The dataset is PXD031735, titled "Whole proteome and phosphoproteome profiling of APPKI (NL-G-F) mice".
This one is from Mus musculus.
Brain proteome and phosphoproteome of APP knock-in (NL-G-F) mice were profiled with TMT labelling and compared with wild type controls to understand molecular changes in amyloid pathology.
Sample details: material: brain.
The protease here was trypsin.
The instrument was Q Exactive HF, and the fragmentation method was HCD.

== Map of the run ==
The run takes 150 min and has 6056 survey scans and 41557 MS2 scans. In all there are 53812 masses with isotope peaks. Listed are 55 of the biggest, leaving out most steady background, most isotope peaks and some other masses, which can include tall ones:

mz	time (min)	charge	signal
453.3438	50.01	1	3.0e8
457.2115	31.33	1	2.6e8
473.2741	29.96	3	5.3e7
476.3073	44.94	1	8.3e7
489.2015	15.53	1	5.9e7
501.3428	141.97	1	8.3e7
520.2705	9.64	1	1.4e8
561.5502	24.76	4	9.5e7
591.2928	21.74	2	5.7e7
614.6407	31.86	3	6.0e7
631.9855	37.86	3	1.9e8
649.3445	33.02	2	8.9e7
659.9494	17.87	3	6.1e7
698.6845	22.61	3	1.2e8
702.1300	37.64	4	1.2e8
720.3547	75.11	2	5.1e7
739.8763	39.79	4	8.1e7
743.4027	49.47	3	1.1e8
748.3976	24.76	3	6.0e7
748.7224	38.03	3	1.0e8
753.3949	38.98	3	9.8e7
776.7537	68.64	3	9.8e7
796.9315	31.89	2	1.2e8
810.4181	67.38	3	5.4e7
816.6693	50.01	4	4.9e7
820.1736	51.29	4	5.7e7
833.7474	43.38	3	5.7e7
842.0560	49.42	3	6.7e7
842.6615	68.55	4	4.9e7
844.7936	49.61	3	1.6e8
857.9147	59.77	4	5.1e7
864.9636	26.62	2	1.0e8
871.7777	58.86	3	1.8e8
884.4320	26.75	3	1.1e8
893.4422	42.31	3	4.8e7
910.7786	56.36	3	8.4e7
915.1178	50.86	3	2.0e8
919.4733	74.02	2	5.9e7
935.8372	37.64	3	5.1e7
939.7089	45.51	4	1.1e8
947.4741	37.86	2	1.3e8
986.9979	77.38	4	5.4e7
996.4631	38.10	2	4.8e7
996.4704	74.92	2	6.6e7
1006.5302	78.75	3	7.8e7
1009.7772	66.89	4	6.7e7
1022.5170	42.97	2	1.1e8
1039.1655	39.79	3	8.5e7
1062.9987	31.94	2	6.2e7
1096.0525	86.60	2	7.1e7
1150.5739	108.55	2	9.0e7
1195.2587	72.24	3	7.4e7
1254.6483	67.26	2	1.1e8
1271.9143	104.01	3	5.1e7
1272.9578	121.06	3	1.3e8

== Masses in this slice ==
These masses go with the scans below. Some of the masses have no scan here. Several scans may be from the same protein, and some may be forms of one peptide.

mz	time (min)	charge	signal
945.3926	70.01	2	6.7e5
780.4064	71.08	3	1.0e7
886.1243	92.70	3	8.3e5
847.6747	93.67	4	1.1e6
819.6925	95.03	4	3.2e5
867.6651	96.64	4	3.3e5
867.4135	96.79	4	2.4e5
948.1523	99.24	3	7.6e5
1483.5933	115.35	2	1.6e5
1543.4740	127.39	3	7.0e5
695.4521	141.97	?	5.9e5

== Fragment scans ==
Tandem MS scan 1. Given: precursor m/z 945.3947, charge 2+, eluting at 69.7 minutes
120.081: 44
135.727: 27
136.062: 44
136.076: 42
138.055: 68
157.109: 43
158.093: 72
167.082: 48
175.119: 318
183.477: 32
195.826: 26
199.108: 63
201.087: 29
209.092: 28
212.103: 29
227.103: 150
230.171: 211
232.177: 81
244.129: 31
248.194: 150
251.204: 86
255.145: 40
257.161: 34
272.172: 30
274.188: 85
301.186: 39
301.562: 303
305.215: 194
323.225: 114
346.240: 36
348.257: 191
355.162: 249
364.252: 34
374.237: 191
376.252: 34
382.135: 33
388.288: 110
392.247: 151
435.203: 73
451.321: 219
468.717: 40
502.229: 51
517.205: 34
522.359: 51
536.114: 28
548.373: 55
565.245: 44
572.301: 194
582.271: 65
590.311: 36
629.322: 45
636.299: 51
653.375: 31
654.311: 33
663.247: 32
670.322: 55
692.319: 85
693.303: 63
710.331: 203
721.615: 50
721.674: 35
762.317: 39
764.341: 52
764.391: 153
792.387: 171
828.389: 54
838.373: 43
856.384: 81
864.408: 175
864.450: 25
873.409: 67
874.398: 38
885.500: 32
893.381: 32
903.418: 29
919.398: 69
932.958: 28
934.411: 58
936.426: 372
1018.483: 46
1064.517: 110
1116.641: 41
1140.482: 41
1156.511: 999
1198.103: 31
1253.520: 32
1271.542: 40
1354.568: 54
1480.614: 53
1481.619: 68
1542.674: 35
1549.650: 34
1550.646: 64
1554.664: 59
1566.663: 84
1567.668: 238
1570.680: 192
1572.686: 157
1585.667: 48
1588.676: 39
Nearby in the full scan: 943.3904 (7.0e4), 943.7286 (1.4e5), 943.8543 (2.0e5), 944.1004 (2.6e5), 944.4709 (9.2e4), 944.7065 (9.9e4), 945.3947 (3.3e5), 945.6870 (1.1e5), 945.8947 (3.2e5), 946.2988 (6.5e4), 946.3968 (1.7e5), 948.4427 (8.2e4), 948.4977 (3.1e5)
Possible sequences: {"[+304.2071]-S[+79.9663]M[+15.9949]DGYPEQFC[+58.0055]VR": "90%"}
Protein: Leucine-rich repeat-containing protein 7 (Lrrc7, Q80TE7)
Annotated peaks: [(120.08, "immonium F"), (136.08, "immonium Y"), (157.11, "y1-18"), (158.09, "y1-17"), (175.12, "y1"), (257.16, "y2-17"), (274.19, "y2"), (305.22, "intact tag"), (355.16, "PEQ internal"), (435.20, "y3"), (468.72, "y7^2"), (502.23, "PEQF internal"), (565.25, "y4-17"), (582.27, "y4"), (636.30, "b3-98"), (663.25, "PEQFC[+58.0055] internal"), (693.30, "y5-17"), (710.33, "y5"), (762.32, "PEQFC[+58.0055]V internal"), (856.38, "b5-98"), (919.40, "y7-17"), (936.43, "y7"), (1156.51, "y9"), (1253.52, "y10-18"), (1271.54, "y10"), (1354.57, "y11-64")]

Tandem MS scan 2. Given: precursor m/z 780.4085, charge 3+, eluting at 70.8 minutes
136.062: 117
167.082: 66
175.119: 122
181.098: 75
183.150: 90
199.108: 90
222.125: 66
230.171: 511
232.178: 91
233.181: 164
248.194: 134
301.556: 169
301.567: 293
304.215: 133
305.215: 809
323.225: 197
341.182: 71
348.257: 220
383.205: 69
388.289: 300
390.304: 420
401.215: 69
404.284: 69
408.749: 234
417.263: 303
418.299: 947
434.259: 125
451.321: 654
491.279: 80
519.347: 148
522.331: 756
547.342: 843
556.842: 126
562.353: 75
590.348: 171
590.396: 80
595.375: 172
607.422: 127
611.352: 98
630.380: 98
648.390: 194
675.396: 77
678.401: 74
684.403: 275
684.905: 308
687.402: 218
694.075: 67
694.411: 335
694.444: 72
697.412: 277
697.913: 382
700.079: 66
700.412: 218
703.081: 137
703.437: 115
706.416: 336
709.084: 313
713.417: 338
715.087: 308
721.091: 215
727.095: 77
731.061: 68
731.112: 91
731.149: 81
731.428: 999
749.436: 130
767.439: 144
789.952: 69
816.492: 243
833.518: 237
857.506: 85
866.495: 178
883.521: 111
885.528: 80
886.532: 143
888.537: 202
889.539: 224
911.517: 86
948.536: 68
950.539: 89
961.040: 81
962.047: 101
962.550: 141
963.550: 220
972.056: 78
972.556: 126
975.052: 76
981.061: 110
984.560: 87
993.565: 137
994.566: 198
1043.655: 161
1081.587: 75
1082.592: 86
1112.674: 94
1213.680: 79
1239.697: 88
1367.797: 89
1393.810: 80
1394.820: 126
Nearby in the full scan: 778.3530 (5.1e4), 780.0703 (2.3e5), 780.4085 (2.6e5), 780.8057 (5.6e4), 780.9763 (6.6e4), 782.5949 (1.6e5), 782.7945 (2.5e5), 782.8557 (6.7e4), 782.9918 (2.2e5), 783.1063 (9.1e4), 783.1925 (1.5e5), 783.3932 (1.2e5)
Possible sequences: {"(tmtpro)-LETT(ph)PTTS(ph)PLPERK(tmtpro) via the M+1 peak": "55%", "(tmtpro)-LETTPTT(ph)S(ph)PLPERK(tmtpro) via the M+1 peak": "15%", "(tmtpro)-LETTPT(ph)TS(ph)PLPERK(tmtpro) via the M+1 peak": "10%"}
The doubt is over which residue is modified.
Protein: Leucine-rich repeat-containing protein 7 (Lrrc7, Q80TE7), if the peptide is right
Annotated peaks for the leading candidate: [(304.22, "y2^2"), (305.22, "intact tag"), (383.21, "PER internal"), (390.30, "a1"), (408.75, "y4-17^2"), (417.26, "y4^2"), (418.30, "b1"), (451.32, "y1"), (519.35, "a2"), (522.33, "y6^2"), (547.34, "b2"), (556.84, "y7-98^2"), (590.40, "y2-17"), (607.42, "y2"), (630.38, "b3-18"), (648.39, "b3"), (706.42, "y10-98^2"), (731.43, "b4-98"), (816.49, "y4-17"), (833.52, "y4"), (1043.66, "y6"), (1112.67, "y7-98")]

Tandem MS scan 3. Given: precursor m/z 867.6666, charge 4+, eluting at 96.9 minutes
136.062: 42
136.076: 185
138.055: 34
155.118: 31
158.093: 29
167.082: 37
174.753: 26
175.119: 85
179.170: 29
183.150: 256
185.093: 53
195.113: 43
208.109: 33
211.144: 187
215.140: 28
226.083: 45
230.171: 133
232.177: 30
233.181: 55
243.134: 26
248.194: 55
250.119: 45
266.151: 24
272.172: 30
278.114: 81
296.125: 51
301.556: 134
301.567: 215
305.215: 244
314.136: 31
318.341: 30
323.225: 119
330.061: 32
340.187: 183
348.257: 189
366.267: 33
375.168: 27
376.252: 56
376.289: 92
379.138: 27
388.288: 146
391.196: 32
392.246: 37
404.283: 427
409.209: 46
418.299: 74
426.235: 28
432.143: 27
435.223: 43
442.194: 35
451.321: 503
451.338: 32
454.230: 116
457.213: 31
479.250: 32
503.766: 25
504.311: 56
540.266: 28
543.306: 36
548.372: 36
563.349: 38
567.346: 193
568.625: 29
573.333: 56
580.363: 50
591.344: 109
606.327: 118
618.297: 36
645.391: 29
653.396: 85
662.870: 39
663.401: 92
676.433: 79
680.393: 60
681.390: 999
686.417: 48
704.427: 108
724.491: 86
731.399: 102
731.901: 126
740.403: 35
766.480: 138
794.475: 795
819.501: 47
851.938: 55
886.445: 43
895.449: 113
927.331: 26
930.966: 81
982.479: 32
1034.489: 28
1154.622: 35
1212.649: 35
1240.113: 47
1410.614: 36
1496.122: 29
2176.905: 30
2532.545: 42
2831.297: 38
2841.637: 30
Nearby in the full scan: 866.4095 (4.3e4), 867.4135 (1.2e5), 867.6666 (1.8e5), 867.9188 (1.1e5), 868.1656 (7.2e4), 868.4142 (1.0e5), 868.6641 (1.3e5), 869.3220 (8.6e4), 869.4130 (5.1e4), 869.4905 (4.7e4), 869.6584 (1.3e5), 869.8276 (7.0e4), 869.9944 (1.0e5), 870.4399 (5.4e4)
Possible sequences: {"(tmtpro)-VYNIPLENYASGS(ph)DHLGS(ph)HERPDK(tmtpro) via the M+1 peak": "35%", "(tmtpro)-VYNIPLENY(ph)ASGSDHLGS(ph)HERPDK(tmtpro) via the M+1 peak": "35%", "(tmtpro)-VYNIPLENYAS(ph)GSDHLGS(ph)HERPDK(tmtpro) via the M+1 peak": "30%"}
The doubt is over which residue is modified.
Protein: Leucine-rich repeat-containing protein 7 (Lrrc7, Q80TE7)
Annotated peaks for the leading candidate: [(136.08, "immonium Y"), (183.15, "IP-28 internal"), (211.14, "IP internal"), (215.14, "LE-28 internal"), (243.13, "LE internal"), (250.12, "YN-28 internal"), (278.11, "YN internal"), (305.22, "intact tag"), (340.19, "PLE internal"), (376.29, "a1"), (391.20, "YNI internal"), (404.28, "b1"), (451.32, "y1"), (454.23, "PLEN internal"), (543.31, "y6^2"), (567.35, "b2"), (606.33, "y8-98^2"), (618.30, "y7-17^2"), (645.39, "y3-18"), (653.40, "a3"), (662.87, "y9-98^2"), (663.40, "y3"), (681.39, "b3"), (731.40, "y10-98^2"), (731.90, "y10-98^2 13C"), (766.48, "a4"), (794.48, "b4"), (819.50, "y4"), (1154.62, "y7-98")]

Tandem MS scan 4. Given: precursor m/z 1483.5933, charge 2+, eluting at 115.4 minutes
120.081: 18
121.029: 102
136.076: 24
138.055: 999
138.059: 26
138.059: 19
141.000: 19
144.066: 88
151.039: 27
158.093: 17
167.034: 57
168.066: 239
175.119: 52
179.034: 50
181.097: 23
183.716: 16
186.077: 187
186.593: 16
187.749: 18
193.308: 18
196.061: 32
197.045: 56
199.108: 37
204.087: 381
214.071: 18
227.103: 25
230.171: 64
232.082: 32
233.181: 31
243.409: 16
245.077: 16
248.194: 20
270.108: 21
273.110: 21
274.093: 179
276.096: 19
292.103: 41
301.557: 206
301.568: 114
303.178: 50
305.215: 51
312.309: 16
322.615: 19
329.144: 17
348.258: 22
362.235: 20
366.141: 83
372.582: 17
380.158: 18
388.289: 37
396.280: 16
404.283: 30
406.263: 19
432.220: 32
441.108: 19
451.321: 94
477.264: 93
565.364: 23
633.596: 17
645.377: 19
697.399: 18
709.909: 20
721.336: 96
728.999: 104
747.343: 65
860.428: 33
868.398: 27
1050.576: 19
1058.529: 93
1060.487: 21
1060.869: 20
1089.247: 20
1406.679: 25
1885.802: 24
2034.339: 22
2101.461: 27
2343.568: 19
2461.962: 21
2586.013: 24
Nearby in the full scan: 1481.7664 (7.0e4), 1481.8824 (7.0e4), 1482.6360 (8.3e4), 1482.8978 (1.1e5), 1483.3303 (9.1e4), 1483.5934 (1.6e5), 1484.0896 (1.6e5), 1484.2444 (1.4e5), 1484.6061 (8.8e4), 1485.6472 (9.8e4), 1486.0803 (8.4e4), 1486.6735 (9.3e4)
Possible sequences: {"(tmtpro)-GDEDFQS(ph)DS(ph)DSFNPTLWEEQR": "80%", "(tmtpro)-GDEDFQS(ph)DSDS(ph)FNPTLWEEQR": "5%"}
The doubt is over which residue is modified.
Protein: Leucine-rich repeat-containing protein 7 (Lrrc7, Q80TE7)
Annotated peaks for the leading candidate: [(120.08, "immonium F"), (158.09, "y1-17"), (175.12, "y1"), (303.18, "y2"), (305.22, "intact tag"), (362.24, "b1"), (432.22, "y3"), (477.26, "b2"), (721.34, "b4"), (747.34, "y5"), (860.43, "y6"), (868.40, "b5"), (1058.53, "y8"), (1406.68, "y11")]

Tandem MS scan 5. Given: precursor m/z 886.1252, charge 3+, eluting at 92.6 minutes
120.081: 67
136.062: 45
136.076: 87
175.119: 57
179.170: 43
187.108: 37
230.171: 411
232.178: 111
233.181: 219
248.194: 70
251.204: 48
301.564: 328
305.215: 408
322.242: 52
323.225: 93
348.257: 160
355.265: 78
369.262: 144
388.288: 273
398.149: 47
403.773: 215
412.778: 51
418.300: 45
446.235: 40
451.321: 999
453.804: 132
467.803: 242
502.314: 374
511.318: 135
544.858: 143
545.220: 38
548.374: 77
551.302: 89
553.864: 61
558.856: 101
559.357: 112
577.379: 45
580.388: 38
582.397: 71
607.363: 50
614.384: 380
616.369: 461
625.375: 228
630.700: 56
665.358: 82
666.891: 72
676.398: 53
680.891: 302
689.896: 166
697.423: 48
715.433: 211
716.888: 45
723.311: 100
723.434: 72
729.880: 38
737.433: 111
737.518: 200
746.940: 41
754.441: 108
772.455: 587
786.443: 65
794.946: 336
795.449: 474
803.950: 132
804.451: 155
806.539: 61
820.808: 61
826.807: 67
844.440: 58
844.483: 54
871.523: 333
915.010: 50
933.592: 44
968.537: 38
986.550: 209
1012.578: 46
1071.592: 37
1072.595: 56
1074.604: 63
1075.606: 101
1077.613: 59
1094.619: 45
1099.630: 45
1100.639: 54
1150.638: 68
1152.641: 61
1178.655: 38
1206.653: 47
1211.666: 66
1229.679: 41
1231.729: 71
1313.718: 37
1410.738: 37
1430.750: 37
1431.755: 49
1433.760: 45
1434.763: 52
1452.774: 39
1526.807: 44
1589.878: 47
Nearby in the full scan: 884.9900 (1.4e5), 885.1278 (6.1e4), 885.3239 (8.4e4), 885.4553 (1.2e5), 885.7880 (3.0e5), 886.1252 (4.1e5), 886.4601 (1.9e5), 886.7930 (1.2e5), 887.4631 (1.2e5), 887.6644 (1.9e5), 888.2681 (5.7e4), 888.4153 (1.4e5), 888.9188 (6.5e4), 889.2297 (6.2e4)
Possible sequences: {"(tmtpro)-K(tmtpro)S(ph)QS(ph)IDEIDVGTYK(tmtpro) via the M+1 peak": "99%"}
Protein: Leucine-rich repeat-containing protein 7 (Lrrc7, Q80TE7)
Annotated peaks: [(136.08, "immonium Y"), (305.22, "intact tag"), (369.26, "b1^2"), (403.77, "b2-98^2"), (451.32, "y1"), (467.80, "b3-98^2"), (551.30, "b4-98^2"), (614.38, "y2"), (665.36, "b6-98^2"), (697.42, "y3-18"), (715.43, "y3"), (729.88, "b7-98^2"), (737.52, "b1"), (754.44, "y4-18"), (772.46, "y4"), (806.54, "b2-98"), (871.52, "y5"), (968.54, "y6-18"), (986.55, "y6"), (1099.63, "y7"), (1100.64, "y7 13C")]

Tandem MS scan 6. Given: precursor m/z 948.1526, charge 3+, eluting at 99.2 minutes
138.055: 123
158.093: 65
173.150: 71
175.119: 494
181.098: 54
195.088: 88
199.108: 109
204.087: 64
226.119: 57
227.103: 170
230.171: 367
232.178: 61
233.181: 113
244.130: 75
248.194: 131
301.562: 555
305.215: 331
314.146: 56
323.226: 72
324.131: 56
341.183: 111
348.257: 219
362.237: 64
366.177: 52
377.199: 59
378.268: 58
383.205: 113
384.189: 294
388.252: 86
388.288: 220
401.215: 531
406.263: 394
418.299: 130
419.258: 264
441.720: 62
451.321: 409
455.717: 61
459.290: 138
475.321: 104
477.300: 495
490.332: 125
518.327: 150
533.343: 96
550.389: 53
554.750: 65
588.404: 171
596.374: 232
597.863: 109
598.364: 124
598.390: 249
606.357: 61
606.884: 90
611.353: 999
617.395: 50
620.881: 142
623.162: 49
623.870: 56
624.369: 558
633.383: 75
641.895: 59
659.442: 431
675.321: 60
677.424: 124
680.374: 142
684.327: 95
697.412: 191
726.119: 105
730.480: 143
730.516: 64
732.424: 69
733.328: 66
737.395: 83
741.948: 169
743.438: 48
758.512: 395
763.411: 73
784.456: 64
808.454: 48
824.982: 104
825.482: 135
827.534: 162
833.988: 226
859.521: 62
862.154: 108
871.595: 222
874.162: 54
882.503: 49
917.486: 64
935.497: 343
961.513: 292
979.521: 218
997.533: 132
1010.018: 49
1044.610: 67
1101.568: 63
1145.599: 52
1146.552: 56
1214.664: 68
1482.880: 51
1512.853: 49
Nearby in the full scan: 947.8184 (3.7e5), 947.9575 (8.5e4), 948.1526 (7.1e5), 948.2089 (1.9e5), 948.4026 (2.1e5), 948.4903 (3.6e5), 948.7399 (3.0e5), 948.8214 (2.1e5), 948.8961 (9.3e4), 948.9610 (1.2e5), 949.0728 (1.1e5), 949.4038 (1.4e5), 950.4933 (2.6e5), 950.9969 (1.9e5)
Possible sequences: {"(tmtpro)-TAFPSK(tmtpro)LETT(ph)PTTS(ph)PLPER via the M+1 peak": "65%", "(tmtpro)-TAFPSK(tmtpro)LET(ph)TPTTS(ph)PLPER via the M+1 peak": "25%"}
The doubt is over which residue is modified.
Protein: Leucine-rich repeat-containing protein 7 (Lrrc7, Q80TE7)
Annotated peaks for the leading candidate: [(158.09, "y1-17"), (175.12, "y1"), (305.22, "intact tag"), (378.27, "a1"), (383.21, "y3-18"), (384.19, "y3-17"), (401.22, "y3"), (406.26, "b1"), (459.29, "b2-18"), (477.30, "b2"), (596.37, "a3"), (606.36, "b3-18"), (611.35, "y5"), (617.40, "PSK(tmtpro) internal"), (620.88, "b6^2"), (624.37, "b3"), (677.42, "b7^2"), (680.37, "y6-98"), (730.48, "PSK(tmtpro)L internal"), (741.95, "b8^2"), (808.45, "b5"), (833.99, "b10-98^2"), (859.52, "PSK(tmtpro)LE internal"), (979.52, "y9-98"), (1482.88, "b8")]

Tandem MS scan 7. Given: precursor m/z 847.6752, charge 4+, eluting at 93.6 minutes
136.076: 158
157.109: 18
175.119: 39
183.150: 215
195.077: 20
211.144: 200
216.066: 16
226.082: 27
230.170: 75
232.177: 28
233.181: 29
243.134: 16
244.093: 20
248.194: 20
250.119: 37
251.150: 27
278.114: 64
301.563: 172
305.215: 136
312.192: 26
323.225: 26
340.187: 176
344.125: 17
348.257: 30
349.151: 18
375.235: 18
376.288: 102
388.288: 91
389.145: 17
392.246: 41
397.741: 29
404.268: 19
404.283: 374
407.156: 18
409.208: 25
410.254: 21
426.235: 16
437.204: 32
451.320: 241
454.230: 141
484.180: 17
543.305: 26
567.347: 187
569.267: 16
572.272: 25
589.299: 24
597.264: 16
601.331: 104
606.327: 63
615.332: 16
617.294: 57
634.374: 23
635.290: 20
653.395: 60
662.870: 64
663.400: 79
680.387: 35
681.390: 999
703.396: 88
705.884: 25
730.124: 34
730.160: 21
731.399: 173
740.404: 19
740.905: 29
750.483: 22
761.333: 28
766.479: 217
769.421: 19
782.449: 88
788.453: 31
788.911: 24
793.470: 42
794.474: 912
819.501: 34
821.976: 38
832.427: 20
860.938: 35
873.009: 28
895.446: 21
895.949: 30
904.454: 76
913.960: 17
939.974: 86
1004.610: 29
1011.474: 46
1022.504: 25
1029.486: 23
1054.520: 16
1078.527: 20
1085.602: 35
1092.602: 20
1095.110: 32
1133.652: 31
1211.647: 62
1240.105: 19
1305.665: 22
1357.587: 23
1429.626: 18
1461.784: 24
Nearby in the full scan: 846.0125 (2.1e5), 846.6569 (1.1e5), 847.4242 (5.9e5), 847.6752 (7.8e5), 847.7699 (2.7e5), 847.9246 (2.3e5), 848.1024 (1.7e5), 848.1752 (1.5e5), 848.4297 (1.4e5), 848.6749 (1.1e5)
Possible sequences: {"(tmtpro)-VYNIPLENYASGSDHLGS(ph)HERPDK(tmtpro) via the M+1 peak": "99%"}
Protein: Leucine-rich repeat-containing protein 7 (Lrrc7, Q80TE7)
Annotated peaks: [(136.08, "immonium Y"), (183.15, "IP-28 internal"), (211.14, "IP internal"), (226.08, "EN-18 internal"), (243.13, "LE internal"), (244.09, "EN internal"), (250.12, "YN-28 internal"), (251.15, "HL internal"), (278.11, "YN internal"), (305.22, "intact tag"), (340.19, "PLE internal"), (349.15, "NYA internal"), (376.29, "a1"), (389.15, "ENY-18 internal"), (404.28, "b1"), (407.16, "ENY internal"), (410.25, "y4^2"), (451.32, "y1"), (454.23, "PLEN internal"), (543.31, "y6^2"), (567.35, "b2"), (606.33, "y8-98^2"), (617.29, "PLENY internal"), (653.40, "a3"), (662.87, "y9-98^2"), (663.40, "y3"), (681.39, "b3"), (731.40, "y10-98^2"), (766.48, "a4"), (788.91, "y11-98^2"), (794.47, "b4"), (819.50, "y4"), (832.43, "y12-98^2"), (860.94, "y13-98^2"), (904.45, "y14-98^2"), (939.97, "y15-98^2"), (1004.61, "b6"), (1078.53, "y17-98^2"), (1085.60, "y6"), (1133.65, "b7"), (1211.65, "y8-98"), (1461.78, "y10-98")]

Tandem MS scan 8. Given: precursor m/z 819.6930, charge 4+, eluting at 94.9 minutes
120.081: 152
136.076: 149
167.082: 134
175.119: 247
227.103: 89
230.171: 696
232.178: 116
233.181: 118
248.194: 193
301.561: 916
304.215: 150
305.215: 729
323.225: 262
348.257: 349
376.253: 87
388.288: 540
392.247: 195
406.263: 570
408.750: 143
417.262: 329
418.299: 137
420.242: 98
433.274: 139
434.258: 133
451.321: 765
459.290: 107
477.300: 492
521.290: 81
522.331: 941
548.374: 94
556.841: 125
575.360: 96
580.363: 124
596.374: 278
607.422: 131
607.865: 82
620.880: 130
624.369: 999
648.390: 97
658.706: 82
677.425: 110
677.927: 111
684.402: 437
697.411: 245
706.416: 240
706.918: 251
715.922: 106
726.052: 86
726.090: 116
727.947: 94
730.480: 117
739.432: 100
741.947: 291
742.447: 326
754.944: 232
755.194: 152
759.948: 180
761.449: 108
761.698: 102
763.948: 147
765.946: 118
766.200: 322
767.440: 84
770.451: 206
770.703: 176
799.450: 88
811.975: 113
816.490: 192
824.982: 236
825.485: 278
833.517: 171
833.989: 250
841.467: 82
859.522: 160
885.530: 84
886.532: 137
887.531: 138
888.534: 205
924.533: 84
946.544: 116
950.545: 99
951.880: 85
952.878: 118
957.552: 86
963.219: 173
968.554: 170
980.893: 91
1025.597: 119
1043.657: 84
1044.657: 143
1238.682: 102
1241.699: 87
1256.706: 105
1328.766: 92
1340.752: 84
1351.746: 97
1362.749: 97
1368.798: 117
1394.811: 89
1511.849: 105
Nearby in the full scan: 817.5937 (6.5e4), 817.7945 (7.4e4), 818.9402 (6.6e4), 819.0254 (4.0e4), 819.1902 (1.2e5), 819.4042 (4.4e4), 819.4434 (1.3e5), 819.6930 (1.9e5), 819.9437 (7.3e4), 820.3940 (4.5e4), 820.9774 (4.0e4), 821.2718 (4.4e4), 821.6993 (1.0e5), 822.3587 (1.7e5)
Possible sequences: {"(tmtpro)-TAFPSK(tmtpro)LETT(ph)PTTS(ph)PLPERK(tmtpro) via the M+2 peak": "75%", "(tmtpro)-TAFPSK(tmtpro)LET(ph)TPTTS(ph)PLPERK(tmtpro) via the M+2 peak": "15%"}
The doubt is over which residue is modified.
Protein: Leucine-rich repeat-containing protein 7 (Lrrc7, Q80TE7)
Annotated peaks for the leading candidate: [(120.08, "immonium F"), (304.22, "y2^2"), (305.22, "intact tag"), (406.26, "b1"), (408.75, "y4-17^2"), (417.26, "y4^2"), (451.32, "y1"), (459.29, "b2-18"), (477.30, "b2"), (522.33, "y6^2"), (556.84, "y7-98^2"), (596.37, "a3"), (607.42, "y2"), (620.88, "b6^2"), (624.37, "b3"), (677.43, "b7^2"), (677.93, "b7^2 13C"), (706.42, "y10-98^2"), (706.92, "y10-98^2 13C"), (730.48, "PSK(tmtpro)L internal"), (741.95, "b8^2"), (742.45, "b8^2 13C"), (816.49, "y4-17"), (833.52, "y4"), (833.99, "b10-98^2"), (859.52, "PSK(tmtpro)LE internal"), (1043.66, "y6"), (1044.66, "y6 13C")]

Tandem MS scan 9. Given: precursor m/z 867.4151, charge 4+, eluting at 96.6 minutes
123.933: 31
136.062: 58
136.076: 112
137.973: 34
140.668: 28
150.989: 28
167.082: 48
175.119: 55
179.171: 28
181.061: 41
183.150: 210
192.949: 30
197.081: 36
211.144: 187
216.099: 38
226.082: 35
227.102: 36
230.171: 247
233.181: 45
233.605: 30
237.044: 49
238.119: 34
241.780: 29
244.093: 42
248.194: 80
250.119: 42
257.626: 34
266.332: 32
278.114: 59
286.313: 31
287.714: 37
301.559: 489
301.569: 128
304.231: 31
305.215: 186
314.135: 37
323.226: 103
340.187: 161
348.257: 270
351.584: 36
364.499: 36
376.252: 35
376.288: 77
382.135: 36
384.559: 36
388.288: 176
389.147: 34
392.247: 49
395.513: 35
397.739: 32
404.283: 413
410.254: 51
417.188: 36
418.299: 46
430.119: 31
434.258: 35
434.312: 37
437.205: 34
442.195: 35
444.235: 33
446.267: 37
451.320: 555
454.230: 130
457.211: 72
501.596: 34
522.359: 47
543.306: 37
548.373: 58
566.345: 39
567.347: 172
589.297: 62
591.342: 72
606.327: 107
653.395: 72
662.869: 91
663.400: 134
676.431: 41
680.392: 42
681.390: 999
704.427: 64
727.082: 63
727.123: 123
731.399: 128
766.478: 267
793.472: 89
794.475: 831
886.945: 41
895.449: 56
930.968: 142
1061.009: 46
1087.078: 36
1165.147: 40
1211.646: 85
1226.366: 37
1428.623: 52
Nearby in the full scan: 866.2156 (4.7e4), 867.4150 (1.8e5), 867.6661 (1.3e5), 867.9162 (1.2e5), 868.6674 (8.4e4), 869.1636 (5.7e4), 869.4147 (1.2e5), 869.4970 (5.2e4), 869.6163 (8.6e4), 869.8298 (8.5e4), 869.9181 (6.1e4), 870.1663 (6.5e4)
Possible sequences: {"(tmtpro)-VYNIPLENYAS(ph)GSDHLGS(ph)HERPDK(tmtpro)": "35%", "(tmtpro)-VYNIPLENYASGS(ph)DHLGS(ph)HERPDK(tmtpro)": "35%", "(tmtpro)-VYNIPLENY(ph)ASGSDHLGS(ph)HERPDK(tmtpro)": "30%"}
The doubt is over which residue is modified.
Protein: Leucine-rich repeat-containing protein 7 (Lrrc7, Q80TE7)
Annotated peaks for the leading candidate: [(136.08, "immonium Y"), (183.15, "IP-28 internal"), (211.14, "IP internal"), (216.10, "EN-28 internal"), (226.08, "EN-18 internal"), (244.09, "EN internal"), (250.12, "YN-28 internal"), (278.11, "YN internal"), (305.22, "intact tag"), (340.19, "PLE internal"), (376.29, "a1"), (404.28, "b1"), (410.25, "y4^2"), (451.32, "y1"), (454.23, "PLEN internal"), (543.31, "y6^2"), (566.35, "y2"), (567.35, "b2"), (606.33, "y8-98^2"), (653.40, "a3"), (662.87, "y9-98^2"), (663.40, "y3"), (681.39, "b3"), (731.40, "y10-98^2"), (766.48, "a4"), (794.48, "b4"), (1211.65, "y8-98")]

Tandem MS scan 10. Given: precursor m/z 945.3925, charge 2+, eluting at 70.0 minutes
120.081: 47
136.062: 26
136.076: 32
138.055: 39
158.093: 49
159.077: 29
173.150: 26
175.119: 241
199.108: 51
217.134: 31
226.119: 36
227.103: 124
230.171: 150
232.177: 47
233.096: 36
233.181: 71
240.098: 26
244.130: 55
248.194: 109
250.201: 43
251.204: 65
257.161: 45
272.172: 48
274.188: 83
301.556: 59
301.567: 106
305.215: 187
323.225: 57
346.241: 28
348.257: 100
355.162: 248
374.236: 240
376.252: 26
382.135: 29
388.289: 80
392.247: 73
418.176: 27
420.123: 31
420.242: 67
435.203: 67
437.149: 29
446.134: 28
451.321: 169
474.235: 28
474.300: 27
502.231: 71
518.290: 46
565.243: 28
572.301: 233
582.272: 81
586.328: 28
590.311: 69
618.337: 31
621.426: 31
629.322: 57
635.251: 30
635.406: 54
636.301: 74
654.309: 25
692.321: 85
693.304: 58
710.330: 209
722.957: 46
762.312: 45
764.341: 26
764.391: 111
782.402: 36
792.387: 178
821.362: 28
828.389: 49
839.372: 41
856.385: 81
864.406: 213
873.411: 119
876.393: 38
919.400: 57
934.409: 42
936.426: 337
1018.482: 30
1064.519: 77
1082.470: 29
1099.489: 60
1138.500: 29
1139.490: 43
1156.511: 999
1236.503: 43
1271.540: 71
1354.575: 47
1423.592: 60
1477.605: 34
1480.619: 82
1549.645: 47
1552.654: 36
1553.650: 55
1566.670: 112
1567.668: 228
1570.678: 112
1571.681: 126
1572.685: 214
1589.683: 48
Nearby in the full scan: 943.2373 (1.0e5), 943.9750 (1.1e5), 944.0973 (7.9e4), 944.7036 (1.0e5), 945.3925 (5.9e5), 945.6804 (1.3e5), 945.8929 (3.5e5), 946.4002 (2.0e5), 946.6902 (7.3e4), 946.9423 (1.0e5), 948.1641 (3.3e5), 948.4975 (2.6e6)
Same precursor as scan 1 and at about the same time. Recurring here: scan 1's y1, y2, y3, y4, y5, y7, y9 and y10.
Possible sequences: {"[+304.2071]-S[+79.9663]M[+15.9949]DGYPEQFC[+58.0055]VR": "90%"}
Protein: Leucine-rich repeat-containing protein 7 (Lrrc7, Q80TE7)
Annotated peaks: [(120.08, "immonium F"), (136.08, "immonium Y"), (158.09, "y1-17"), (175.12, "y1"), (257.16, "y2-17"), (274.19, "y2"), (305.22, "intact tag"), (355.16, "PEQ internal"), (418.18, "y3-17"), (435.20, "y3"), (437.15, "QFC[+58.0055] internal"), (502.23, "PEQF internal"), (565.24, "y4-17"), (582.27, "y4"), (636.30, "b3-98"), (693.30, "y5-17"), (710.33, "y5"), (762.31, "PEQFC[+58.0055]V internal"), (821.36, "y6-18"), (839.37, "y6"), (856.39, "b5-98"), (919.40, "y7-17"), (936.43, "y7"), (1099.49, "y8"), (1138.50, "y9-18"), (1139.49, "y9-17"), (1156.51, "y9"), (1271.54, "y10"), (1354.58, "y11-64")]

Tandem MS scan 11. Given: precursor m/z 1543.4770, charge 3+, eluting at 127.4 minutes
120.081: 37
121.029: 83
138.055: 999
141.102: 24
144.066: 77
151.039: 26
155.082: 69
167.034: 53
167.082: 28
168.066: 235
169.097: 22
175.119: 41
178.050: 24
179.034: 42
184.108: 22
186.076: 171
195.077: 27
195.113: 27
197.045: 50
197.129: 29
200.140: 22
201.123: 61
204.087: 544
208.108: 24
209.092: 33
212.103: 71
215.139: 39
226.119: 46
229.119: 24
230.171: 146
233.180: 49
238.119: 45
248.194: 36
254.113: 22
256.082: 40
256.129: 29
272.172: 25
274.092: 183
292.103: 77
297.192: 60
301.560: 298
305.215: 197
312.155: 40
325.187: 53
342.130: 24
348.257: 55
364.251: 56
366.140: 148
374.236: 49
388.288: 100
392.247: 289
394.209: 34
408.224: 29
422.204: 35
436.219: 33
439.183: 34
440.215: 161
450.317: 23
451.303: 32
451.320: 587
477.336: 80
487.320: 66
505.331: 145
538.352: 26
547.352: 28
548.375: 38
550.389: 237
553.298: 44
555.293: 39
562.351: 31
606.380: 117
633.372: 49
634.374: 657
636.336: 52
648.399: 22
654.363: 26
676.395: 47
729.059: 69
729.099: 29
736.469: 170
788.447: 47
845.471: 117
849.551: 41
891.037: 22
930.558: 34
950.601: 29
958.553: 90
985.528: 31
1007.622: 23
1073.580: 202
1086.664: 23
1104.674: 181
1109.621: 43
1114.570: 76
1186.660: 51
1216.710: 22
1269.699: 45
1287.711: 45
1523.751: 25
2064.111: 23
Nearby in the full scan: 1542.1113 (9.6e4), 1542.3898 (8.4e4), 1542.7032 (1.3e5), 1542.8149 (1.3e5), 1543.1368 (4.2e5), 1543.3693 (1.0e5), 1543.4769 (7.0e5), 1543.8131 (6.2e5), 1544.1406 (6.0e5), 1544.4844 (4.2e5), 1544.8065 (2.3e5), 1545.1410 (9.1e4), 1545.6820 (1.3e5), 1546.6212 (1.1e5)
Possible sequences: {"(tmtpro)-SIEPGGIDITLSSSLPQAGDS(ph)PPEDNK(tmtpro)EPGTLWVK(tmtpro) via the M+1 peak": "50%", "(tmtpro)-SIEPGGIDITLS(ph)SSLPQAGDSPPEDNK(tmtpro)EPGTLWVK(tmtpro) via the M+1 peak": "20%", "(tmtpro)-SIEPGGIDITLSS(ph)SLPQAGDSPPEDNK(tmtpro)EPGTLWVK(tmtpro) via the M+1 peak": "15%", "(tmtpro)-SIEPGGIDITLSSS(ph)LPQAGDSPPEDNK(tmtpro)EPGTLWVK(tmtpro) via the M+1 peak": "15%"}
The doubt is over which residue is modified.
Protein: Nuclear receptor coactivator 7 (Ncoa7, Q6DFV7)
Annotated peaks for the leading candidate: [(212.10, "PGG internal"), (238.12, "PGT-18 internal"), (256.13, "PGT internal"), (305.22, "intact tag"), (325.19, "PGGI internal"), (342.13, "PED internal"), (364.25, "a1"), (392.25, "b1"), (439.18, "PPED internal"), (440.22, "PGGID internal"), (451.32, "y1"), (477.34, "a2"), (487.32, "b2-18"), (505.33, "b2"), (550.39, "y2"), (553.30, "PGGIDI internal"), (555.29, "PGTLW internal"), (606.38, "a3"), (634.37, "b3"), (654.36, "PGTLWV internal"), (676.40, "NK(tmtpro)E internal"), (736.47, "y3"), (788.45, "b5"), (845.47, "b6"), (849.55, "y4"), (930.56, "a7"), (950.60, "y5"), (958.55, "b7"), (985.53, "PPEDNK(tmtpro) internal"), (1007.62, "y6"), (1073.58, "b8"), (1086.66, "y7-18"), (1104.67, "y7"), (1109.62, "y14^2"), (1186.66, "b9"), (1269.70, "b10-18"), (1287.71, "b10")]

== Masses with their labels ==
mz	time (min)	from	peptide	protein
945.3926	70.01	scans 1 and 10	[+304.2071]-S[+79.9663]M[+15.9949]DGYPEQFC[+58.0055]VR	Lrrc7
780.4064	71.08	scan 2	(tmtpro)-LETT(ph)PTTS(ph)PLPERK(tmtpro) via the M+1 peak (uncertain)	Lrrc7, if the peptide is right
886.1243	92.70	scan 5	(tmtpro)-K(tmtpro)S(ph)QS(ph)IDEIDVGTYK(tmtpro) via the M+1 peak	Lrrc7
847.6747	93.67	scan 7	(tmtpro)-VYNIPLENYASGSDHLGS(ph)HERPDK(tmtpro) via the M+1 peak	Lrrc7
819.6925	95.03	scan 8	(tmtpro)-TAFPSK(tmtpro)LETT(ph)PTTS(ph)PLPERK(tmtpro) via the M+2 peak (site uncertain)	Lrrc7
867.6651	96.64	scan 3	(tmtpro)-VYNIPLENYASGS(ph)DHLGS(ph)HERPDK(tmtpro) via the M+1 peak (site uncertain)	Lrrc7
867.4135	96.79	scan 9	(tmtpro)-VYNIPLENYAS(ph)GSDHLGS(ph)HERPDK(tmtpro) (site uncertain)	Lrrc7
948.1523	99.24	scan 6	(tmtpro)-TAFPSK(tmtpro)LETT(ph)PTTS(ph)PLPER via the M+1 peak (site uncertain)	Lrrc7
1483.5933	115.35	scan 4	(tmtpro)-GDEDFQS(ph)DS(ph)DSFNPTLWEEQR (site uncertain)	Lrrc7
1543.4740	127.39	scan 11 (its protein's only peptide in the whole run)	(tmtpro)-SIEPGGIDITLSSSLPQAGDS(ph)PPEDNK(tmtpro)EPGTLWVK(tmtpro) via the M+1 peak (site uncertain)	Ncoa7 (rests on one peptide)
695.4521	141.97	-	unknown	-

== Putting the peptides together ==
- Scans 1, 3, 4, 5, 6, 7, 8, 9 and 10: 6 peptides of Leucine-rich repeat-containing protein 7 (Lrrc7, Q80TE7). These scans cover residues 433-453, 856-875, 946-983 and 1392-1403 of its 1490 residues. Scan 2 may belong here too.